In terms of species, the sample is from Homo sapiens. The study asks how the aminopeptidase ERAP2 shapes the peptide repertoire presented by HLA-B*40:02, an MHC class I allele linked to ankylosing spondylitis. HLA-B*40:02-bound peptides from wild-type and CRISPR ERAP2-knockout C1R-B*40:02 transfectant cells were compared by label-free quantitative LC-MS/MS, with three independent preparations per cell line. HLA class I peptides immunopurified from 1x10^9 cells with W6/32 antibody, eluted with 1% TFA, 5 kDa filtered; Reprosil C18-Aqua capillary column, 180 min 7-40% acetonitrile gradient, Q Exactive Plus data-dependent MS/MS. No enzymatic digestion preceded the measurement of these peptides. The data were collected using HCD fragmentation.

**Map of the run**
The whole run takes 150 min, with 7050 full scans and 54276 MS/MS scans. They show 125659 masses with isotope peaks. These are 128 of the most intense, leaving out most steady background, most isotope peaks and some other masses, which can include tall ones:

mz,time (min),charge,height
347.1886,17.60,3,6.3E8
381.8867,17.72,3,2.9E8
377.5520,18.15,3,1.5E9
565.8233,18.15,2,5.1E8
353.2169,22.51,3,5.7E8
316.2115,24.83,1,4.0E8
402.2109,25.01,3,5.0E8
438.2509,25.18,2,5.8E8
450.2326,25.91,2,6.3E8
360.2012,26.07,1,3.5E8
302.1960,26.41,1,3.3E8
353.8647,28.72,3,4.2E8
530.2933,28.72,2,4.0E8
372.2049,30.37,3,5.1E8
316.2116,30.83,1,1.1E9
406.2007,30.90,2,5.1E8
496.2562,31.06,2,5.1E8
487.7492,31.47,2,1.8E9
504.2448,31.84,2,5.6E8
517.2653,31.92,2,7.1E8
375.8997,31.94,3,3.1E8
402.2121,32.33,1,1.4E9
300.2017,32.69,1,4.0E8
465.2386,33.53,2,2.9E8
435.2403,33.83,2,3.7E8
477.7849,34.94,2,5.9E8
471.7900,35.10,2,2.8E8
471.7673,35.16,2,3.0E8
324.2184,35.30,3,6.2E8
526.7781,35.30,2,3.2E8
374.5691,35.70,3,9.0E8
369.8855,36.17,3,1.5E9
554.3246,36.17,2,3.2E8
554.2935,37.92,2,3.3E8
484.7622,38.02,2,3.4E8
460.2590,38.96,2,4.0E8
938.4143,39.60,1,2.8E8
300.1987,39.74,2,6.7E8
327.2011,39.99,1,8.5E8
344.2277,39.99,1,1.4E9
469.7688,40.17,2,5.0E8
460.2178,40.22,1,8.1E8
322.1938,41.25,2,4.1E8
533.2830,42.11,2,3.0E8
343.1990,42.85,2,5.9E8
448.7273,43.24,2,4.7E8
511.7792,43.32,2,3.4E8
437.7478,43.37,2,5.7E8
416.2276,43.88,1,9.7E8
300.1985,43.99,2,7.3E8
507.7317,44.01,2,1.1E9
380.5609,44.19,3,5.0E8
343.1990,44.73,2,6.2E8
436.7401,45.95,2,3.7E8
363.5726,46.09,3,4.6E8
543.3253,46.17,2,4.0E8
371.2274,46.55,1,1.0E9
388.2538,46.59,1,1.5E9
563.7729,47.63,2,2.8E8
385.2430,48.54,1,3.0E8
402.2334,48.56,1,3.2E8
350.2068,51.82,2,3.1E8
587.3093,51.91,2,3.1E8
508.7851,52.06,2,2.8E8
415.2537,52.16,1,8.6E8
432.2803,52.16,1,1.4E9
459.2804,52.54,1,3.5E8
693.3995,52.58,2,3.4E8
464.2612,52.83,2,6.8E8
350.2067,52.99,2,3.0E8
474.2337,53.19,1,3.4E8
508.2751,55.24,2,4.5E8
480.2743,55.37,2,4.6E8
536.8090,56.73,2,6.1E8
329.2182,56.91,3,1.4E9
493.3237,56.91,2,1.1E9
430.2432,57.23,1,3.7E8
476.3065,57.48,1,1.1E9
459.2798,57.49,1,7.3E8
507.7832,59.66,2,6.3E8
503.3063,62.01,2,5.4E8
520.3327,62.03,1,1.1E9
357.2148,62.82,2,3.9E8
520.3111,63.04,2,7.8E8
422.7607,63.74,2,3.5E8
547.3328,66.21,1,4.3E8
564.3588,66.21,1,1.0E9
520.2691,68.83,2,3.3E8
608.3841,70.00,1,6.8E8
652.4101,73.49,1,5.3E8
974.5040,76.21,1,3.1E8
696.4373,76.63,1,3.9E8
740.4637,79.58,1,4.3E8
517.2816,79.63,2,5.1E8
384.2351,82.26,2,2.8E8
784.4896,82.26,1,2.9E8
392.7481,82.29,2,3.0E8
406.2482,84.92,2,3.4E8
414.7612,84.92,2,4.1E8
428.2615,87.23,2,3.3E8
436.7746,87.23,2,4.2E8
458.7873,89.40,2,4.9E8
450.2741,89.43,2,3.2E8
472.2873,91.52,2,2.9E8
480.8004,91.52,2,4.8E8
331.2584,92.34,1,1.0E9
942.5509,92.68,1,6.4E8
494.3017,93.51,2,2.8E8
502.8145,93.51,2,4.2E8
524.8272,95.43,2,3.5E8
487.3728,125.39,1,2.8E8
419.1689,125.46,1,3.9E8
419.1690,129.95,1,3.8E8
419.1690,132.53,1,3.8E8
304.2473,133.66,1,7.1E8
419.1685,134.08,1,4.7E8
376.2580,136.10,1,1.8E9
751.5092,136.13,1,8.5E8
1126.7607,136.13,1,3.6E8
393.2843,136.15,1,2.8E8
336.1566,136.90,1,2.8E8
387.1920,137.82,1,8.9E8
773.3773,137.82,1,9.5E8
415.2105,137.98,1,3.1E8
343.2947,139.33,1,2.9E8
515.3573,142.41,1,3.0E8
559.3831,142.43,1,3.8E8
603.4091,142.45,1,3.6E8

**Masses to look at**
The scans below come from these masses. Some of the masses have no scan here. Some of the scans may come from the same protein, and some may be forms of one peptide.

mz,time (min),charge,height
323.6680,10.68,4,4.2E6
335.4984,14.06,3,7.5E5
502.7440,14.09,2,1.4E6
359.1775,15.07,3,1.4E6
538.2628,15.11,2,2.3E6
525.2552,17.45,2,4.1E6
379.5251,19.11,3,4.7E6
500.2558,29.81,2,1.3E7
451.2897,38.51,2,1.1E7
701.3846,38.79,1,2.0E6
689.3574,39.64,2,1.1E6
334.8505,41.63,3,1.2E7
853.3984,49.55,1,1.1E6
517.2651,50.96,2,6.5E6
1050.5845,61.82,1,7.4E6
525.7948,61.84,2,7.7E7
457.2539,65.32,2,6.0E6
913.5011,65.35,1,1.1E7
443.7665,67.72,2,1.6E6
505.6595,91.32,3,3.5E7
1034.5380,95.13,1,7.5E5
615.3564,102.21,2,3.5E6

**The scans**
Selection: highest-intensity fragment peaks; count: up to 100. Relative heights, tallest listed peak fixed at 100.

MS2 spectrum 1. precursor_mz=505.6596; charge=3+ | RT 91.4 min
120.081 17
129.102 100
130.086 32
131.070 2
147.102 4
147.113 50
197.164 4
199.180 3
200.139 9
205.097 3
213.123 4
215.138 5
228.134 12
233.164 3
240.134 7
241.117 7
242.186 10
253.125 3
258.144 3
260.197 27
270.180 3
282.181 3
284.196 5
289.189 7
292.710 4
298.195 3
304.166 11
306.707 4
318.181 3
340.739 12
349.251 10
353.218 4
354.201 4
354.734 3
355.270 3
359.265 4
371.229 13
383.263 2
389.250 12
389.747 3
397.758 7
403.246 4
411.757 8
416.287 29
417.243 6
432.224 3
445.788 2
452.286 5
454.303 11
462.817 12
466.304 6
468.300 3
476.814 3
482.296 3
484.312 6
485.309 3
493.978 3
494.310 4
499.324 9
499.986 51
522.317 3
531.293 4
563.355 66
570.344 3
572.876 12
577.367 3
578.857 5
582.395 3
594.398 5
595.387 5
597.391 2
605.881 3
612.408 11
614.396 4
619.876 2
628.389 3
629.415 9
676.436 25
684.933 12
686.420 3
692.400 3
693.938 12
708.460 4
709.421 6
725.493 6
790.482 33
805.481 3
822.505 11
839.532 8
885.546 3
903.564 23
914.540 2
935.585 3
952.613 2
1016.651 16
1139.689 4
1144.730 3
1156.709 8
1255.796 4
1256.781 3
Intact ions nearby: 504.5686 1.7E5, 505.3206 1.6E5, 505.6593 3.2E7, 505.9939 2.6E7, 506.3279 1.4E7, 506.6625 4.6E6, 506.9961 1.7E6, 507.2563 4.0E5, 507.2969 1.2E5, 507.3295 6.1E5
Proposed peptide: unknown

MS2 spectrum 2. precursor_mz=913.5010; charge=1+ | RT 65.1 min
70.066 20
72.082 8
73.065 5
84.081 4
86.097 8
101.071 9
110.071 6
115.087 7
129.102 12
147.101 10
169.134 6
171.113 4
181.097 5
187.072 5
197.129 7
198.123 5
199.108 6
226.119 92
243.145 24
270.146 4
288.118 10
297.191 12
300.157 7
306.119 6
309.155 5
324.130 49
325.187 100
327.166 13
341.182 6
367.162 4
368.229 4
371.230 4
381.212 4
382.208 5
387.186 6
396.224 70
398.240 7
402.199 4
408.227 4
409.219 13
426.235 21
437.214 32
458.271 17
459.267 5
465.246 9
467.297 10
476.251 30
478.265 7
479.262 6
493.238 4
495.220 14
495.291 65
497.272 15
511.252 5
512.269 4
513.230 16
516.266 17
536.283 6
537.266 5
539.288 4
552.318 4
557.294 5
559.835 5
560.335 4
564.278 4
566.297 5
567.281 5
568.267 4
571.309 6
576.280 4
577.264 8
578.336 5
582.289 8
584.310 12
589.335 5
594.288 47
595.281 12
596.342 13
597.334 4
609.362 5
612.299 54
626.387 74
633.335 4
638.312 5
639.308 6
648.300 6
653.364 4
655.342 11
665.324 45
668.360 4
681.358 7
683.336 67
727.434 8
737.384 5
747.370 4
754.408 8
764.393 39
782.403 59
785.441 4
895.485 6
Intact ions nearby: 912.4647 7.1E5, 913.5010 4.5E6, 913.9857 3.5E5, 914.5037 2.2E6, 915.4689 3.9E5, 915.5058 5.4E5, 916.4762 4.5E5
Proposed peptide: GETPQVAVI
Match confidence: 0.99
Protein: Eukaryotic translation initiation factor 4 gamma 1 (EIF4G1, Q04637)
Annotated peaks: 325.187 int PQV, 626.387 y6, 396.224 int PQVA, 683.336 b7, 495.291 int PQVAV, 782.403 b8, 612.299 b6, 594.288 b6-H2O, 665.324 b7-H2O, 764.393 b8-H2O, 426.235 int TPQV, 70.066 Imm-P, 513.230 b5, 495.220 b5-H2O, 327.166 int TPQ, 655.342 a7, 288.118 b3, 101.071 Imm-Q, 754.408 a8, 727.434 y7, 86.097 Imm-L/I, 72.082 Imm-V, 398.240 int QVAV, 895.485 parent-H2O, 309.155 int TPQ-H2O, 609.362 y6-NH3, 187.072 b2, 367.162 b4-H2O

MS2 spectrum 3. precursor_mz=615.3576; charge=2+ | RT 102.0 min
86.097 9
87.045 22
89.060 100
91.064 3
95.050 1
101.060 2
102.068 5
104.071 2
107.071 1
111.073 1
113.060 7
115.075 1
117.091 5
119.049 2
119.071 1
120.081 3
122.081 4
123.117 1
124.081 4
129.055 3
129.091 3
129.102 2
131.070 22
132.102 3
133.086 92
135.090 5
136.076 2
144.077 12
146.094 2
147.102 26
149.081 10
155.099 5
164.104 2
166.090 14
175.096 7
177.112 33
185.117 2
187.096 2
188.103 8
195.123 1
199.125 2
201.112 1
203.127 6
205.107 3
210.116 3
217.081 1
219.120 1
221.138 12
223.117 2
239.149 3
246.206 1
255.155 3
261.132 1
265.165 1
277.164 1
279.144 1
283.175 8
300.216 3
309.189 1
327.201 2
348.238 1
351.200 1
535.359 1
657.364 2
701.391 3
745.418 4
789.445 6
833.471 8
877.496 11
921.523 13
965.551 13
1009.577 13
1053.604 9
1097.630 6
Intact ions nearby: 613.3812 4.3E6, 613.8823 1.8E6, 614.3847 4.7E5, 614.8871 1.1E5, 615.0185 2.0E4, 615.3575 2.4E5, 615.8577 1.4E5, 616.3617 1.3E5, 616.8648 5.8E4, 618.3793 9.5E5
Proposed peptide: not identified

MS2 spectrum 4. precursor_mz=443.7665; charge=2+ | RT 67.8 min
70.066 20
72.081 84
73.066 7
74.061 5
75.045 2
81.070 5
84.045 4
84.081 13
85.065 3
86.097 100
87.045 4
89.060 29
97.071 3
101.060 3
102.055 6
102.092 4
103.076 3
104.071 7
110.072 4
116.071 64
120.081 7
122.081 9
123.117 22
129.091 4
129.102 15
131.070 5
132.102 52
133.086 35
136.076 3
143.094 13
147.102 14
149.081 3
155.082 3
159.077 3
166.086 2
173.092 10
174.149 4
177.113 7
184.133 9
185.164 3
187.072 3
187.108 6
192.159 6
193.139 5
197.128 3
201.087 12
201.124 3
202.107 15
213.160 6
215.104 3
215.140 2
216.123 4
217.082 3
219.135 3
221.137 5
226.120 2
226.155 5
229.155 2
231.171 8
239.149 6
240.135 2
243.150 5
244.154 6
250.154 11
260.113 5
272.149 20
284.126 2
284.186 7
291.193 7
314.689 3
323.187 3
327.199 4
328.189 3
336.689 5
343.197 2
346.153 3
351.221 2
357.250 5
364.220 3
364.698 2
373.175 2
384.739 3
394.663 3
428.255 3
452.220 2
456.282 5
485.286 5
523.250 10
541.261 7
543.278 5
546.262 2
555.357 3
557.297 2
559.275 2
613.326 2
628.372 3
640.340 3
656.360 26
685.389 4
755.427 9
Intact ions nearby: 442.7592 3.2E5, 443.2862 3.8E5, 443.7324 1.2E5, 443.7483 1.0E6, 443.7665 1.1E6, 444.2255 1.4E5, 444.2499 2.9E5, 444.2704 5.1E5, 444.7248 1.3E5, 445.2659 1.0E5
Proposed peptide: unidentified

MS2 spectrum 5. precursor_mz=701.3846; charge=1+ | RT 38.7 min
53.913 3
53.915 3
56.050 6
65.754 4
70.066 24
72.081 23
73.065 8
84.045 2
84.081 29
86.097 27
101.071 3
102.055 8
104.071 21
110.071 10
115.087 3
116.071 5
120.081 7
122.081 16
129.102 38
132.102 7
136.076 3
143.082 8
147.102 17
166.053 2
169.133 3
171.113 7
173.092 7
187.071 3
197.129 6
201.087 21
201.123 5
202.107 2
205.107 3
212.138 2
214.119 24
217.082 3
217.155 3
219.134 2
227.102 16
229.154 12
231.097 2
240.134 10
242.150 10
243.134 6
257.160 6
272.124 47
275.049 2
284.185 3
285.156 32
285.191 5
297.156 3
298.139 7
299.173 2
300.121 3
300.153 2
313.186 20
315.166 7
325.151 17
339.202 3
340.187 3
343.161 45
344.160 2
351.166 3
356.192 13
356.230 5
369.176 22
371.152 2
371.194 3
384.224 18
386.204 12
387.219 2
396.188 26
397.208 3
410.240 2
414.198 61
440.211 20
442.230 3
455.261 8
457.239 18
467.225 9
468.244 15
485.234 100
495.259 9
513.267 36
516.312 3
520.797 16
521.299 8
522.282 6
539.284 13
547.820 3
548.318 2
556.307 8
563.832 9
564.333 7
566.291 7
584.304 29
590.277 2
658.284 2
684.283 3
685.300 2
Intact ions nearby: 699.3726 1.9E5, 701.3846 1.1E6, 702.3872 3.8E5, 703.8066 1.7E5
Proposed peptide: AEAAAAVV
Match confidence: 0.90
Protein: Pre-mRNA-processing factor 40 homolog A (PRPF40A, O75400)
Annotated peaks: 485.234 b6, 414.198 b5, 272.124 b3, 343.161 b4, 285.156 int AAAA, 584.304 b7, 396.188 b5-H2O, 214.119 int AAA, 72.081 Imm-V, 201.087 b2, 313.186 int AAAV, 457.239 a6, 325.151 b4-H2O, 386.204 a5, 242.150 int AAV, 467.225 b6-H2O, 556.307 a7, 102.055 Imm-E, 315.166 a4, 173.092 a2, 566.291 b7-H2O, 217.155 y2, 84.045 Imm-E-H2O

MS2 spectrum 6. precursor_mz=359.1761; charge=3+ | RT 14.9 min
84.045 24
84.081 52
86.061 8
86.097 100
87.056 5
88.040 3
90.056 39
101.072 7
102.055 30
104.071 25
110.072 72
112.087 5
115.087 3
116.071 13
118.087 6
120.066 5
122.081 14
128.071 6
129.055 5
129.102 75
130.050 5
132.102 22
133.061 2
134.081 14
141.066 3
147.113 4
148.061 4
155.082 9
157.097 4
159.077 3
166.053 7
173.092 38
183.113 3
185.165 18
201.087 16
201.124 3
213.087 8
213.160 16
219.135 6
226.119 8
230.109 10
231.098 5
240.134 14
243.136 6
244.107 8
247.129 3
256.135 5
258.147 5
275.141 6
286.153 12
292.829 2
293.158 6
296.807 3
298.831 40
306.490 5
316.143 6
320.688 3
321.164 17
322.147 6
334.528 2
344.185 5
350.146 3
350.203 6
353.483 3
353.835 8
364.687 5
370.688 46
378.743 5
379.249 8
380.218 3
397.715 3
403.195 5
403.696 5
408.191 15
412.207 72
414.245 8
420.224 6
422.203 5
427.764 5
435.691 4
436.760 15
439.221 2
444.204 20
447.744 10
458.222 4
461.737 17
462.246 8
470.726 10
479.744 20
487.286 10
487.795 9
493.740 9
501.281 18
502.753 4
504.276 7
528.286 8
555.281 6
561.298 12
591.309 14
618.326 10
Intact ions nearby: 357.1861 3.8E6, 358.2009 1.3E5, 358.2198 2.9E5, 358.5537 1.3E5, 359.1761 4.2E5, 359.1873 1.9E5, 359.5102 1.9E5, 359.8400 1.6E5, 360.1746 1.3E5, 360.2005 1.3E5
Proposed peptide: REKNPDM(+15.99)VA
Match confidence: 0.90
Protein: Eukaryotic translation initiation factor 2 subunit 2 (EIF2S2, P20042)
Annotated peaks: 84.081 Imm-K-NH3, 370.688 b6++, 90.056 y1, 102.055 Imm-E, 84.045 Imm-E-H2O, 444.204 b7++, 286.153 b2, 493.740 b8++, 414.245 b3, 528.286 b4, 87.056 Imm-N, 112.087 Imm-R-NH3, 256.135 b4-NH3++, 435.691 b7-NH3++, 88.040 Imm-D
Probably mixed in: AEKEPINKM(+15.99) [z=3] - 166.053 y1, 201.087 b2, 408.191 y3, 458.222 b4, 555.281 b5, 618.326 y5

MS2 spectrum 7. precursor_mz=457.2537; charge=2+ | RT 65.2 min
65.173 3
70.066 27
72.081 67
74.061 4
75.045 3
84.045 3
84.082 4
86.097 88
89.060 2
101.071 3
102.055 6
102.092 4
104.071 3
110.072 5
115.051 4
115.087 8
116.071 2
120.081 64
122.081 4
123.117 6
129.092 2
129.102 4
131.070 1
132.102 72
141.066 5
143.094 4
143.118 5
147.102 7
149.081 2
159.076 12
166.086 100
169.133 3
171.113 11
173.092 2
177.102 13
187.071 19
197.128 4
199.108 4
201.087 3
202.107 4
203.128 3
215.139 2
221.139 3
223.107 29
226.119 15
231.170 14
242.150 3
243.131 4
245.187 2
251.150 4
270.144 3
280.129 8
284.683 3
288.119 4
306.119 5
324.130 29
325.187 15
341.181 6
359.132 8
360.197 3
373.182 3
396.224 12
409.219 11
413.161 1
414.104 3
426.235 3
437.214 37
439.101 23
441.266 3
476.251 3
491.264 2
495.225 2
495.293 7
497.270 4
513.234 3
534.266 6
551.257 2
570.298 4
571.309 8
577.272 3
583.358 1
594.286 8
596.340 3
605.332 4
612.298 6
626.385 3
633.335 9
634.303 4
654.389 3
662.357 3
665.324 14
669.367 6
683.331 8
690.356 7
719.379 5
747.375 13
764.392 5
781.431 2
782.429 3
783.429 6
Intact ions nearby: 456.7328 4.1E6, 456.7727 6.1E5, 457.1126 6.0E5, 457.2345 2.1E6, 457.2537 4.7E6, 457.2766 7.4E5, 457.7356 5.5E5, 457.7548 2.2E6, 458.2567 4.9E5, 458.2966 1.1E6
The same neutral mass as scan 2, in a different charge state and at about the same time. Recurring here: that scan's b2, b3, b5, b6, b7 and y6.
Proposed peptide: GETPQVAVI
Match confidence: 0.99
Protein: Eukaryotic translation initiation factor 4 gamma 1 (EIF4G1, Q04637)
Annotated peaks: 86.097 Imm-L/I, 132.102 y1, 72.081 Imm-V, 70.066 Imm-P, 187.071 b2, 325.187 int PQV, 231.170 y2, 665.324 b7-H2O, 159.076 a2, 396.224 int PQVA, 683.331 b7, 594.286 b6-H2O, 495.293 int PQVAV, 102.055 Imm-E, 612.298 b6, 764.392 b8-H2O, 74.061 Imm-T, 288.119 b3, 101.071 Imm-Q, 626.385 y6, 84.045 Imm-E-H2O, 426.235 int TPQV, 513.234 b5
Probably mixed in: GEHLPVGGF [z=2] - 166.086 y1, 223.107 y2, 280.129 y3, 324.130 b3, 437.214 b4, 476.251 y5, 534.266 b5, 633.335 b6, 690.356 b7, 747.375 b8

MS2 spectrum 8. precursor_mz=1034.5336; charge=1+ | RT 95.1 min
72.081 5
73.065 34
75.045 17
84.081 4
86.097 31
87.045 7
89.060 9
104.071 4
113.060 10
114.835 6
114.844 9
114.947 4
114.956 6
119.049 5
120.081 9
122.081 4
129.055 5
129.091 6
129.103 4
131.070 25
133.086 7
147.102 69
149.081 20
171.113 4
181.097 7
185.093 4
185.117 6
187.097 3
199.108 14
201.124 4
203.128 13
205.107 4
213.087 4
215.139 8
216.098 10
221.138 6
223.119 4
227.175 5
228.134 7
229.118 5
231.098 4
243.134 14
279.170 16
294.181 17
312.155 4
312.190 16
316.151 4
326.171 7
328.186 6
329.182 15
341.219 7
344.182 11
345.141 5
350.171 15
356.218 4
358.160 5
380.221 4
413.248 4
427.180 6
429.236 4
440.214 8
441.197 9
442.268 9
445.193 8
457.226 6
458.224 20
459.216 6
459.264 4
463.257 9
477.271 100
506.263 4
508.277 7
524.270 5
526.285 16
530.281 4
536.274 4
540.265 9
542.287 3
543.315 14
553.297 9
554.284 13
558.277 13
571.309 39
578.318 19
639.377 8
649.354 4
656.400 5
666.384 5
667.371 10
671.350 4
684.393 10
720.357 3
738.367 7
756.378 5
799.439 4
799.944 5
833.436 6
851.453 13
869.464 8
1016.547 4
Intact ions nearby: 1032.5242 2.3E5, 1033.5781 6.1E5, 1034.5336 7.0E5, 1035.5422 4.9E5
Proposed peptide: VDIETPTLF
Match confidence: 0.90
Protein: Aspartate--tRNA ligase, mitochondrial (DARS2, Q6PI48)
Annotated peaks: 477.271 y4, 86.097 Imm-L/I, 578.318 y5, 294.181 int PTL-H2O, 279.170 y2, 312.190 int PTL, 558.277 b5, 851.453 b8-H2O, 344.182 int IET, 120.081 Imm-F, 540.265 b5-H2O, 869.464 b8, 738.367 b7-H2O, 326.171 int IET-H2O, 457.226 b4, 328.186 b3, 756.378 b7, 358.160 int DIE, 72.081 Imm-V, 459.264 y4-H2O, 380.221 y3, 530.281 a5, 429.236 a4

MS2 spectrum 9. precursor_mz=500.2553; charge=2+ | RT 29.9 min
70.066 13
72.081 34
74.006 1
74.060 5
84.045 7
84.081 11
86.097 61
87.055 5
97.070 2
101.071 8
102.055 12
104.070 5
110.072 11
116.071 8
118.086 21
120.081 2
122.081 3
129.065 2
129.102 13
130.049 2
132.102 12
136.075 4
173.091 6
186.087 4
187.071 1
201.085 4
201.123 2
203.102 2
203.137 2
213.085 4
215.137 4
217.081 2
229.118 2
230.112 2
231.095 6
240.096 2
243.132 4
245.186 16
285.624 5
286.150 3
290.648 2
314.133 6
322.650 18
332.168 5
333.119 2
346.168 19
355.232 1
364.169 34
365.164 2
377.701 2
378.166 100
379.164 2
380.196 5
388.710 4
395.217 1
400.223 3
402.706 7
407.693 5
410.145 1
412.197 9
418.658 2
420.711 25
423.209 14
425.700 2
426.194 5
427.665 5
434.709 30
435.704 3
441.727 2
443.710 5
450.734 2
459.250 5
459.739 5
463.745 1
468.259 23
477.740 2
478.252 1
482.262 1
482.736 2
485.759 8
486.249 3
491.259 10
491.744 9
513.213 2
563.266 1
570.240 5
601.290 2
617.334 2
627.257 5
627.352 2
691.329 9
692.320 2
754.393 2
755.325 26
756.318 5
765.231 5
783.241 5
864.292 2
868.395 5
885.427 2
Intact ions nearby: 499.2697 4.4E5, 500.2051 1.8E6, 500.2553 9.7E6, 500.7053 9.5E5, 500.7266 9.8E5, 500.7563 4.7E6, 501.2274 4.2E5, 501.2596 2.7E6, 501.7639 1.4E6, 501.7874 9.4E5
Proposed peptide: REHM(+15.99)GQLL
Match confidence: 0.99
Protein: Eukaryotic translation initiation factor 4 gamma 1 (EIF4G1, Q04637)
Annotated peaks: 378.166 b6++, 86.097 Imm-L/I, 434.709 b7++, 755.325 b6, 245.186 y2, 423.209 b3, 132.102 y1, 102.055 Imm-E, 110.072 Imm-H, 491.259 parent-H2O++, 491.744 parent-NH3++, 691.329 b6-CH4SO, 101.071 Imm-Q, 84.045 Imm-E-H2O, 314.133 b5++, 627.257 b5, 570.240 b4, 426.194 b7-NH3++, 868.395 b7, 285.624 b4++, 186.087 int GQ, 286.150 b2, 333.119 int M(+15.99)GQ, 425.700 b7-H2O++, 355.232 y3-H2O, 395.217 a3, 563.266 b5-CH4SO

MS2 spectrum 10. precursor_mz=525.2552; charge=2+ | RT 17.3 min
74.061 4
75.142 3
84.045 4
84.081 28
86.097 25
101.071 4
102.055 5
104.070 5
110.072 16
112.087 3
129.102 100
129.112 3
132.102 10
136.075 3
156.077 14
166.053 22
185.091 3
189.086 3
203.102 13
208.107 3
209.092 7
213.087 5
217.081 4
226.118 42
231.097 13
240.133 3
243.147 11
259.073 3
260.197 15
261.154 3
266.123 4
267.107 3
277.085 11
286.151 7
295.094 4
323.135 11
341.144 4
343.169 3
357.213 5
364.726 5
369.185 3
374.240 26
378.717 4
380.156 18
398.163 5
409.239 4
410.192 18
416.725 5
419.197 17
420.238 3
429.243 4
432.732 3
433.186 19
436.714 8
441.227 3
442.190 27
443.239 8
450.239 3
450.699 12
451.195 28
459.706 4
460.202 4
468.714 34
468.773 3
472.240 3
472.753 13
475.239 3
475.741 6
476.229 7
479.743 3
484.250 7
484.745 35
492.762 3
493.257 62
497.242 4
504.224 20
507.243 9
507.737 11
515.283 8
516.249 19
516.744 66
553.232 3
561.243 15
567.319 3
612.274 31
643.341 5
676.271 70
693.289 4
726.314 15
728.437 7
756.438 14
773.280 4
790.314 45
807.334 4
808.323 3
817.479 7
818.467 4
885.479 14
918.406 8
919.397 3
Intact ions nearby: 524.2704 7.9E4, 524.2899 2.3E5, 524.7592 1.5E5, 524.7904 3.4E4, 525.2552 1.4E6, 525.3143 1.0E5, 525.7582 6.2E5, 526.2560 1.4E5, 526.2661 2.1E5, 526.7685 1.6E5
Proposed peptide: REM(+15.99)AGDNKL
Match confidence: 0.99
Protein: Stress-70 protein, mitochondrial (HSPA9, P38646)
Annotated peaks: 676.271 b6, 516.744 parent-NH3++, 493.257 parent-CH4SO++, 790.314 b7, 612.274 b6-CH4SO, 84.081 Imm-K-NH3, 451.195 b8-NH3++, 374.240 y3, 86.097 Imm-L/I, 504.224 b4, 433.186 b3, 516.249 parent-H2O++, 726.314 b7-CH4SO, 260.197 y2, 561.243 b5, 450.699 b8-H2O++, 132.102 y1, 918.406 b8, 476.229 a4, 286.151 b2, 357.213 y3-NH3, 102.055 Imm-E, 84.045 Imm-E-H2O, 773.280 b7-NH3, 497.242 b5-CH4SO, 459.706 b8++, 472.240 y4-NH3, 129.112 a1, 369.185 b3-CH4SO, 112.087 Imm-R-NH3

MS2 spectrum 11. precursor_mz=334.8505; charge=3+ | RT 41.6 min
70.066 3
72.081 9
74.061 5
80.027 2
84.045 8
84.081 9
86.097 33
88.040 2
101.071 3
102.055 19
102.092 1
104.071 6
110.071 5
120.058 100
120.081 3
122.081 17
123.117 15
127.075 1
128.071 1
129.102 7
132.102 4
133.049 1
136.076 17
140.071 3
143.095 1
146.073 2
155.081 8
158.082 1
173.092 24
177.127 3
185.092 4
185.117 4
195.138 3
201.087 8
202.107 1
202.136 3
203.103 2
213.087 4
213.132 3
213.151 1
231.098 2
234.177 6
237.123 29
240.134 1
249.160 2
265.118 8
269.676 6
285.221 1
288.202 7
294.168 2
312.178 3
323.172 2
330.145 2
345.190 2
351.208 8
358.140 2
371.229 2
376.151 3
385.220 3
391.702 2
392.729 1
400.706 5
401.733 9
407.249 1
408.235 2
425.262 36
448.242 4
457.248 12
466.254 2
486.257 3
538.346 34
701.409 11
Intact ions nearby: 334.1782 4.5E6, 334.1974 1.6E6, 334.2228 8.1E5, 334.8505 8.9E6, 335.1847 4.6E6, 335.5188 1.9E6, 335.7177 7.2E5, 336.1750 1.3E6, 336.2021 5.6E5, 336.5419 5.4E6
Proposed peptide: AETYLHRI
Match confidence: 0.99
Protein: Probable ATP-dependent RNA helicase DDX6 (DDX6, P26196)
Annotated peaks: 425.262 y3, 538.346 y4, 86.097 Imm-L/I, 173.092 a2, 102.055 Imm-E, 136.076 Imm-Y, 457.248 y7-H2O++, 701.409 y5, 401.733 y6++, 201.087 b2, 84.045 Imm-E-H2O, 351.208 y5++, 288.202 y2, 269.676 y4++, 110.071 Imm-H, 74.061 Imm-T, 132.102 y1, 213.132 y3++, 408.235 y3-NH3, 466.254 y7++, 407.249 y3-H2O, 392.729 y6-H2O++

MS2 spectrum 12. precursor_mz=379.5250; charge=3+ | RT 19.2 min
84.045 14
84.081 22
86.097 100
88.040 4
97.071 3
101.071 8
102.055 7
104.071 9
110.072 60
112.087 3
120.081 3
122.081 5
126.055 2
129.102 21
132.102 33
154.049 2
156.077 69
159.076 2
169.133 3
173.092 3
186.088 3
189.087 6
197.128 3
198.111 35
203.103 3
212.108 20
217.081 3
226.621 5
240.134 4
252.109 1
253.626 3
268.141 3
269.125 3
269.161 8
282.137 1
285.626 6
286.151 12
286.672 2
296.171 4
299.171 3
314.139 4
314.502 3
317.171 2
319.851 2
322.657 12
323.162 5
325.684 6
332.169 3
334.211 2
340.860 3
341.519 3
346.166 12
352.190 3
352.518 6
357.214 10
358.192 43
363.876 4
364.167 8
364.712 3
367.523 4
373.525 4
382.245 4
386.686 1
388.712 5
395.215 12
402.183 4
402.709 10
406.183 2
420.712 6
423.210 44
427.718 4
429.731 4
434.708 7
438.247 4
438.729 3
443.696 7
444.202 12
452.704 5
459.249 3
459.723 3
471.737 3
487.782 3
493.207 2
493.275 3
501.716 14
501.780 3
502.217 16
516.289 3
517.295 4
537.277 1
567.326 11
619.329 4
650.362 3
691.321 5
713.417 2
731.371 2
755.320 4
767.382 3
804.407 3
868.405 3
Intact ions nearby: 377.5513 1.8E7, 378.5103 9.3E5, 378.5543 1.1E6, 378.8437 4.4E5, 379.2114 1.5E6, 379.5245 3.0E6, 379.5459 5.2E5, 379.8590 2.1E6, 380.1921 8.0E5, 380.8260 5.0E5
Relative to scan 9, the neutral mass is about 137.06 Da heavier. The peaks in common include that scan's b2, b3, b4++, b5++, b6, b7 and b7++. Shifted by that mass: scan 9's y1 to 269.161 (y2 here), y2 to 382.245 (y3 here).
Proposed peptide: REHM(+15.99)GQLLH
Match confidence: 0.99
Protein: Eukaryotic translation initiation factor 4 gamma 1 (EIF4G1, Q04637)
Annotated peaks: 86.097 Imm-L/I, 156.077 y1, 110.072 Imm-H, 423.210 b3, 358.192 parent-CH4SO+++, 212.108 b3++, 84.045 Imm-E-H2O, 395.215 a3, 286.151 b2, 567.326 y5, 269.161 y2, 101.071 Imm-Q, 102.055 Imm-E, 434.708 b7++, 285.626 b4++, 373.525 parent-H2O+++, 755.320 b6, 314.139 b5++, 382.245 y3, 493.275 y4-NH3, 804.407 b7-CH4SO, 650.362 y6-CH4SO, 299.171 int GQL, 112.087 Imm-R-NH3, 186.088 int GQ, 268.141 b2-H2O, 203.103 b3-H2O++, 269.125 b2-NH3, 868.405 b7, 406.183 b3-NH3

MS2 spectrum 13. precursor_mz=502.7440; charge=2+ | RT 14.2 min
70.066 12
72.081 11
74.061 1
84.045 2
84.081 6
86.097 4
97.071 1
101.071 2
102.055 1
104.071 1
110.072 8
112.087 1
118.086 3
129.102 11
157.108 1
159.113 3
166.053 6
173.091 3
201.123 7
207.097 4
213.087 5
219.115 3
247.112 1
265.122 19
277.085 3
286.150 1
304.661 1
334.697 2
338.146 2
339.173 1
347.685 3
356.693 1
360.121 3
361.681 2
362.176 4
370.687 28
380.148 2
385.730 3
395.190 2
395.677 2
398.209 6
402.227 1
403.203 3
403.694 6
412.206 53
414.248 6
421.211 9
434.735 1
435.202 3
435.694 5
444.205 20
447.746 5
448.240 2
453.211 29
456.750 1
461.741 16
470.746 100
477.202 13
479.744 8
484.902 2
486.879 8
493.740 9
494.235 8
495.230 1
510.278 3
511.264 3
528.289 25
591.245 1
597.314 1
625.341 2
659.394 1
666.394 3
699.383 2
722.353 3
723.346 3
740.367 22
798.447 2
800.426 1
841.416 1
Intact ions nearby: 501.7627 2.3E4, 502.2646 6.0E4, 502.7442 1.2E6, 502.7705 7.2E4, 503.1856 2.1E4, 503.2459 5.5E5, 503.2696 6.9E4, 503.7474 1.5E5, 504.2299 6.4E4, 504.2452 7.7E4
Relative to scan 6, the neutral mass is about 71.03 Da lighter. Shared peaks include that scan's b2, b3, b4, b6++ and b7++.
Proposed peptide: REKNPDM(+15.99)V
Match confidence: 0.99
Protein: Eukaryotic translation initiation factor 2 subunit 2 (EIF2S2, P20042)
Annotated peaks: 470.746 parent-CH4SO++, 370.687 b6++, 528.289 b4, 740.367 b6, 444.205 b7++, 265.122 y2, 477.202 y4, 70.066 Imm-P, 72.081 Imm-V, 493.740 parent-H2O++, 494.235 parent-NH3++, 201.123 y2-CH4SO, 84.081 Imm-K-NH3, 414.248 b3, 435.694 b7-NH3++, 362.176 b6-NH3++, 360.121 int PDM(+15.99), 511.264 b4-NH3, 510.278 b4-H2O, 723.346 b6-NH3, 435.202 b7-H2O++, 118.086 y1, 722.353 b6-H2O, 84.045 Imm-E-H2O, 380.148 y3, 361.681 b6-H2O++, 625.341 b5, 112.087 Imm-R-NH3, 247.112 y2-H2O, 102.055 Imm-E, 286.150 b2, 304.661 b5-NH3++, 591.245 y5

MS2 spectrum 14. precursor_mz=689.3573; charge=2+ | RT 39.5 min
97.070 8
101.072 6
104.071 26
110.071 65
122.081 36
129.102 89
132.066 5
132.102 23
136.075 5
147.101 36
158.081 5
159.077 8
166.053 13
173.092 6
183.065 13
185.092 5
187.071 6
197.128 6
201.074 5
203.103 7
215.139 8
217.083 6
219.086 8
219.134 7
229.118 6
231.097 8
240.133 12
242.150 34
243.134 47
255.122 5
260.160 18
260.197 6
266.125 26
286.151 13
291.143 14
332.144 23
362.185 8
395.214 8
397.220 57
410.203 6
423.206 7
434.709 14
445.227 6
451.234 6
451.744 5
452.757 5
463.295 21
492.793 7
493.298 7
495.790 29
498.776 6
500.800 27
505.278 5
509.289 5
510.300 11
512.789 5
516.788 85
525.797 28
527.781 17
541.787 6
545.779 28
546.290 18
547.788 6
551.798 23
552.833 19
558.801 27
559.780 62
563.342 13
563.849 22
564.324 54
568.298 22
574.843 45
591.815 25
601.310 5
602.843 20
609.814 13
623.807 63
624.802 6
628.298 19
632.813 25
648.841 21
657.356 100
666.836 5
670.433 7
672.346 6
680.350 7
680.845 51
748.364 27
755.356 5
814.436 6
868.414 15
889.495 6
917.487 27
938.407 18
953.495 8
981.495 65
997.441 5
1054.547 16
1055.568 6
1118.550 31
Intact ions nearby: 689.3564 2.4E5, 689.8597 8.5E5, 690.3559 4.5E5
Relative to scan 12, this peptide measures about 241.15 Da heavier. Recurring here: that scan's b2, b3, b7 and b7++. Moved by the same mass: that scan's y1 to 397.220 (y3 here), y2 to 510.300 (y4 here).
Proposed peptide: REHM(+15.99)GQLLHQL
Match confidence: 0.99
Protein: Eukaryotic translation initiation factor 4 gamma 1 (EIF4G1, Q04637)
Annotated peaks: 657.356 parent-CH4SO++, 981.495 b8, 110.071 Imm-H, 623.807 b10++, 559.780 b9++, 397.220 y3, 680.845 parent-NH3++, 243.134 y2-NH3, 242.150 y2-H2O, 1118.550 b9, 132.102 y1, 260.160 y2, 1054.547 b9-CH4SO, 868.414 b7, 434.709 b7++, 286.151 b2, 510.300 y4, 395.214 a3, 953.495 a8, 423.206 b3, 680.350 parent-H2O++, 101.072 Imm-Q

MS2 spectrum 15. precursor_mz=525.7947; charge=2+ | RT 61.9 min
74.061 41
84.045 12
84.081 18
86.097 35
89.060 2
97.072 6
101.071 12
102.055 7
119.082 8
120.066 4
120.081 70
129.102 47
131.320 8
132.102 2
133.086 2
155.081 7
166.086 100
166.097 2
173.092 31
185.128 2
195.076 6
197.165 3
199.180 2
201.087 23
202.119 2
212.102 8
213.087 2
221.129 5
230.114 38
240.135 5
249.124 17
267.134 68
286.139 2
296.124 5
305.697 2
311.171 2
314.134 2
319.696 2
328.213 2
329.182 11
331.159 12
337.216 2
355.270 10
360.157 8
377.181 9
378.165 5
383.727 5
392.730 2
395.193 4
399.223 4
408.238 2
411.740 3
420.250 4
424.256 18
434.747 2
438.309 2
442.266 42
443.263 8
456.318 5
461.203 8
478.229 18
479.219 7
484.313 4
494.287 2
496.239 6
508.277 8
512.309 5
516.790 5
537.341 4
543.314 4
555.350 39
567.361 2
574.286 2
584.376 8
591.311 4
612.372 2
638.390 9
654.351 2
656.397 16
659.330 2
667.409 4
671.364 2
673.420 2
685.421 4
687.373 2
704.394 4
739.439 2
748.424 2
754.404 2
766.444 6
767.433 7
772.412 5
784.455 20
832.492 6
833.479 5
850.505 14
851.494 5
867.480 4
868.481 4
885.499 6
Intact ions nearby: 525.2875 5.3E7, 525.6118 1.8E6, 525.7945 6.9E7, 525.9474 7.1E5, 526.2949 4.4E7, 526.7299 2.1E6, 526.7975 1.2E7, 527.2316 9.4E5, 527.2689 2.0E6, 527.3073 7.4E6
Proposed peptide: AEKLITQTF
Match confidence: 0.99
Protein: Nuclear migration protein nudC (NUDC, Q9Y266)
Annotated peaks: 166.086 y1, 120.081 Imm-F, 267.134 y2, 442.266 b4, 74.061 Imm-T, 555.350 b5, 230.114 int TQ, 86.097 Imm-L/I, 173.092 a2, 201.087 b2, 784.455 b7, 84.081 Imm-K-NH3, 424.256 b4-H2O, 478.229 y4-H2O, 249.124 y2-H2O, 656.397 b6, 850.505 y7, 101.071 Imm-Q, 331.159 int TQT, 84.045 Imm-E-H2O, 329.182 b3, 355.270 int KLI, 638.390 b6-H2O, 377.181 y3-H2O, 212.102 int TQ-H2O, 767.433 b7-NH3, 102.055 Imm-E, 479.219 y4-NH3, 496.239 y4, 885.499 b8, 766.444 b7-H2O, 832.492 y7-H2O, 833.479 y7-NH3, 516.790 parent-H2O++, 456.318 int KLIT, 383.727 b7-H2O++, 378.165 y3-NH3, 537.341 b5-H2O, 868.481 b8-NH3, 395.193 y3, 704.394 y6-H2O, 591.311 y5-H2O, 484.313 int EKLI, 311.171 b3-H2O, 319.696 b6-H2O++, 202.119 int TQ-CO, 392.730 b7++

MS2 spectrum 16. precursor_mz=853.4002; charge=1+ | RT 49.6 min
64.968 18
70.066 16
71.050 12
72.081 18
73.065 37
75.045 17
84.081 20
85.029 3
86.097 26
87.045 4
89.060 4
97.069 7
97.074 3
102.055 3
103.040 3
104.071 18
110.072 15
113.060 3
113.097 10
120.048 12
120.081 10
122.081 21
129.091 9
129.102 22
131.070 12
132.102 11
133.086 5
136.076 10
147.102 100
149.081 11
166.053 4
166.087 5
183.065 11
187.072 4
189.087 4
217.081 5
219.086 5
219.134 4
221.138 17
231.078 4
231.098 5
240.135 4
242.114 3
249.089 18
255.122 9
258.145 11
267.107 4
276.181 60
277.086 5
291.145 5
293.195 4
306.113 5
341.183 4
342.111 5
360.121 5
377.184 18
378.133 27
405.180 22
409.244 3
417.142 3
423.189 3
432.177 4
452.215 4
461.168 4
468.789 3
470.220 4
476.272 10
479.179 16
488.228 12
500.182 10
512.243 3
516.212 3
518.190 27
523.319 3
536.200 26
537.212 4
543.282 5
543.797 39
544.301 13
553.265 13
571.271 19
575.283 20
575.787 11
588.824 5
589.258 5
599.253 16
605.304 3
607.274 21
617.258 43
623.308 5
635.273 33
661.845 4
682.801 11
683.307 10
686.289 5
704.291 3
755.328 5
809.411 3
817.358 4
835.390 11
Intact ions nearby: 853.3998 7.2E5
Proposed peptide: TEM(+15.99)TGVSL
Match confidence: 0.99
Protein: Pseudouridylate synthase 7 homolog (PUS7, Q96PZ0)
Annotated peaks: 617.258 b6-H2O, 635.273 b6, 378.133 b3, 518.190 b5-H2O, 86.097 Imm-L/I, 536.200 b5, 405.180 int M(+15.99)TGV, 607.274 a6, 571.271 b6-CH4SO, 72.081 Imm-V, 479.179 b4, 258.145 int TGV, 835.390 parent-H2O, 132.102 y1, 476.272 y5, 623.308 y6, 306.113 int M(+15.99)TG, 231.098 b2, 240.135 int TGV-H2O, 461.168 b4-H2O, 219.134 y2, 704.291 b7-H2O, 102.055 Imm-E, 605.304 y6-H2O

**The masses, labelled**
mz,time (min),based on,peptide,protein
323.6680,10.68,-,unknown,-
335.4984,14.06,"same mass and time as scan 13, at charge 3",REKNPDM(+15.99)V,EIF2S2
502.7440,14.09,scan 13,REKNPDM(+15.99)V,EIF2S2
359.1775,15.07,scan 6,REKNPDM(+15.99)VA,EIF2S2
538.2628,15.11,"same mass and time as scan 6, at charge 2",REKNPDM(+15.99)VA,EIF2S2
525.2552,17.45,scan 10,REM(+15.99)AGDNKL,HSPA9
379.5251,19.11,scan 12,REHM(+15.99)GQLLH,EIF4G1
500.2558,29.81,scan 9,REHM(+15.99)GQLL,EIF4G1
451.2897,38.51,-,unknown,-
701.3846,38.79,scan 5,AEAAAAVV,PRPF40A
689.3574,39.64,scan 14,REHM(+15.99)GQLLHQL,EIF4G1
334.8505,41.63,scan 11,AETYLHRI,DDX6
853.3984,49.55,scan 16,TEM(+15.99)TGVSL,PUS7
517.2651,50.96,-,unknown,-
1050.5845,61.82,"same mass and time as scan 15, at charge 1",AEKLITQTF,NUDC
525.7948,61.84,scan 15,AEKLITQTF,NUDC
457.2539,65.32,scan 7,GETPQVAVI,EIF4G1
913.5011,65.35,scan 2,GETPQVAVI,EIF4G1
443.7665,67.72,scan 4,unknown,-
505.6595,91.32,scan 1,unknown,-
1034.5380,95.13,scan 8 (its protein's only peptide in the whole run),VDIETPTLF,DARS2 (rests on one peptide)
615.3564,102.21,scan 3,unknown,-

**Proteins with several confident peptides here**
- Scans 2, 7, 9, 12 and 14: 4 peptides of Eukaryotic translation initiation factor 4 gamma 1 (EIF4G1, Q04637). These scans cover residues 221-229 and 1294-1304 of its 1599 residues.
- Scans 6 and 13: 2 peptides of Eukaryotic translation initiation factor 2 subunit 2 (EIF2S2, P20042). These scans cover residues 188-196 of its 333 residues.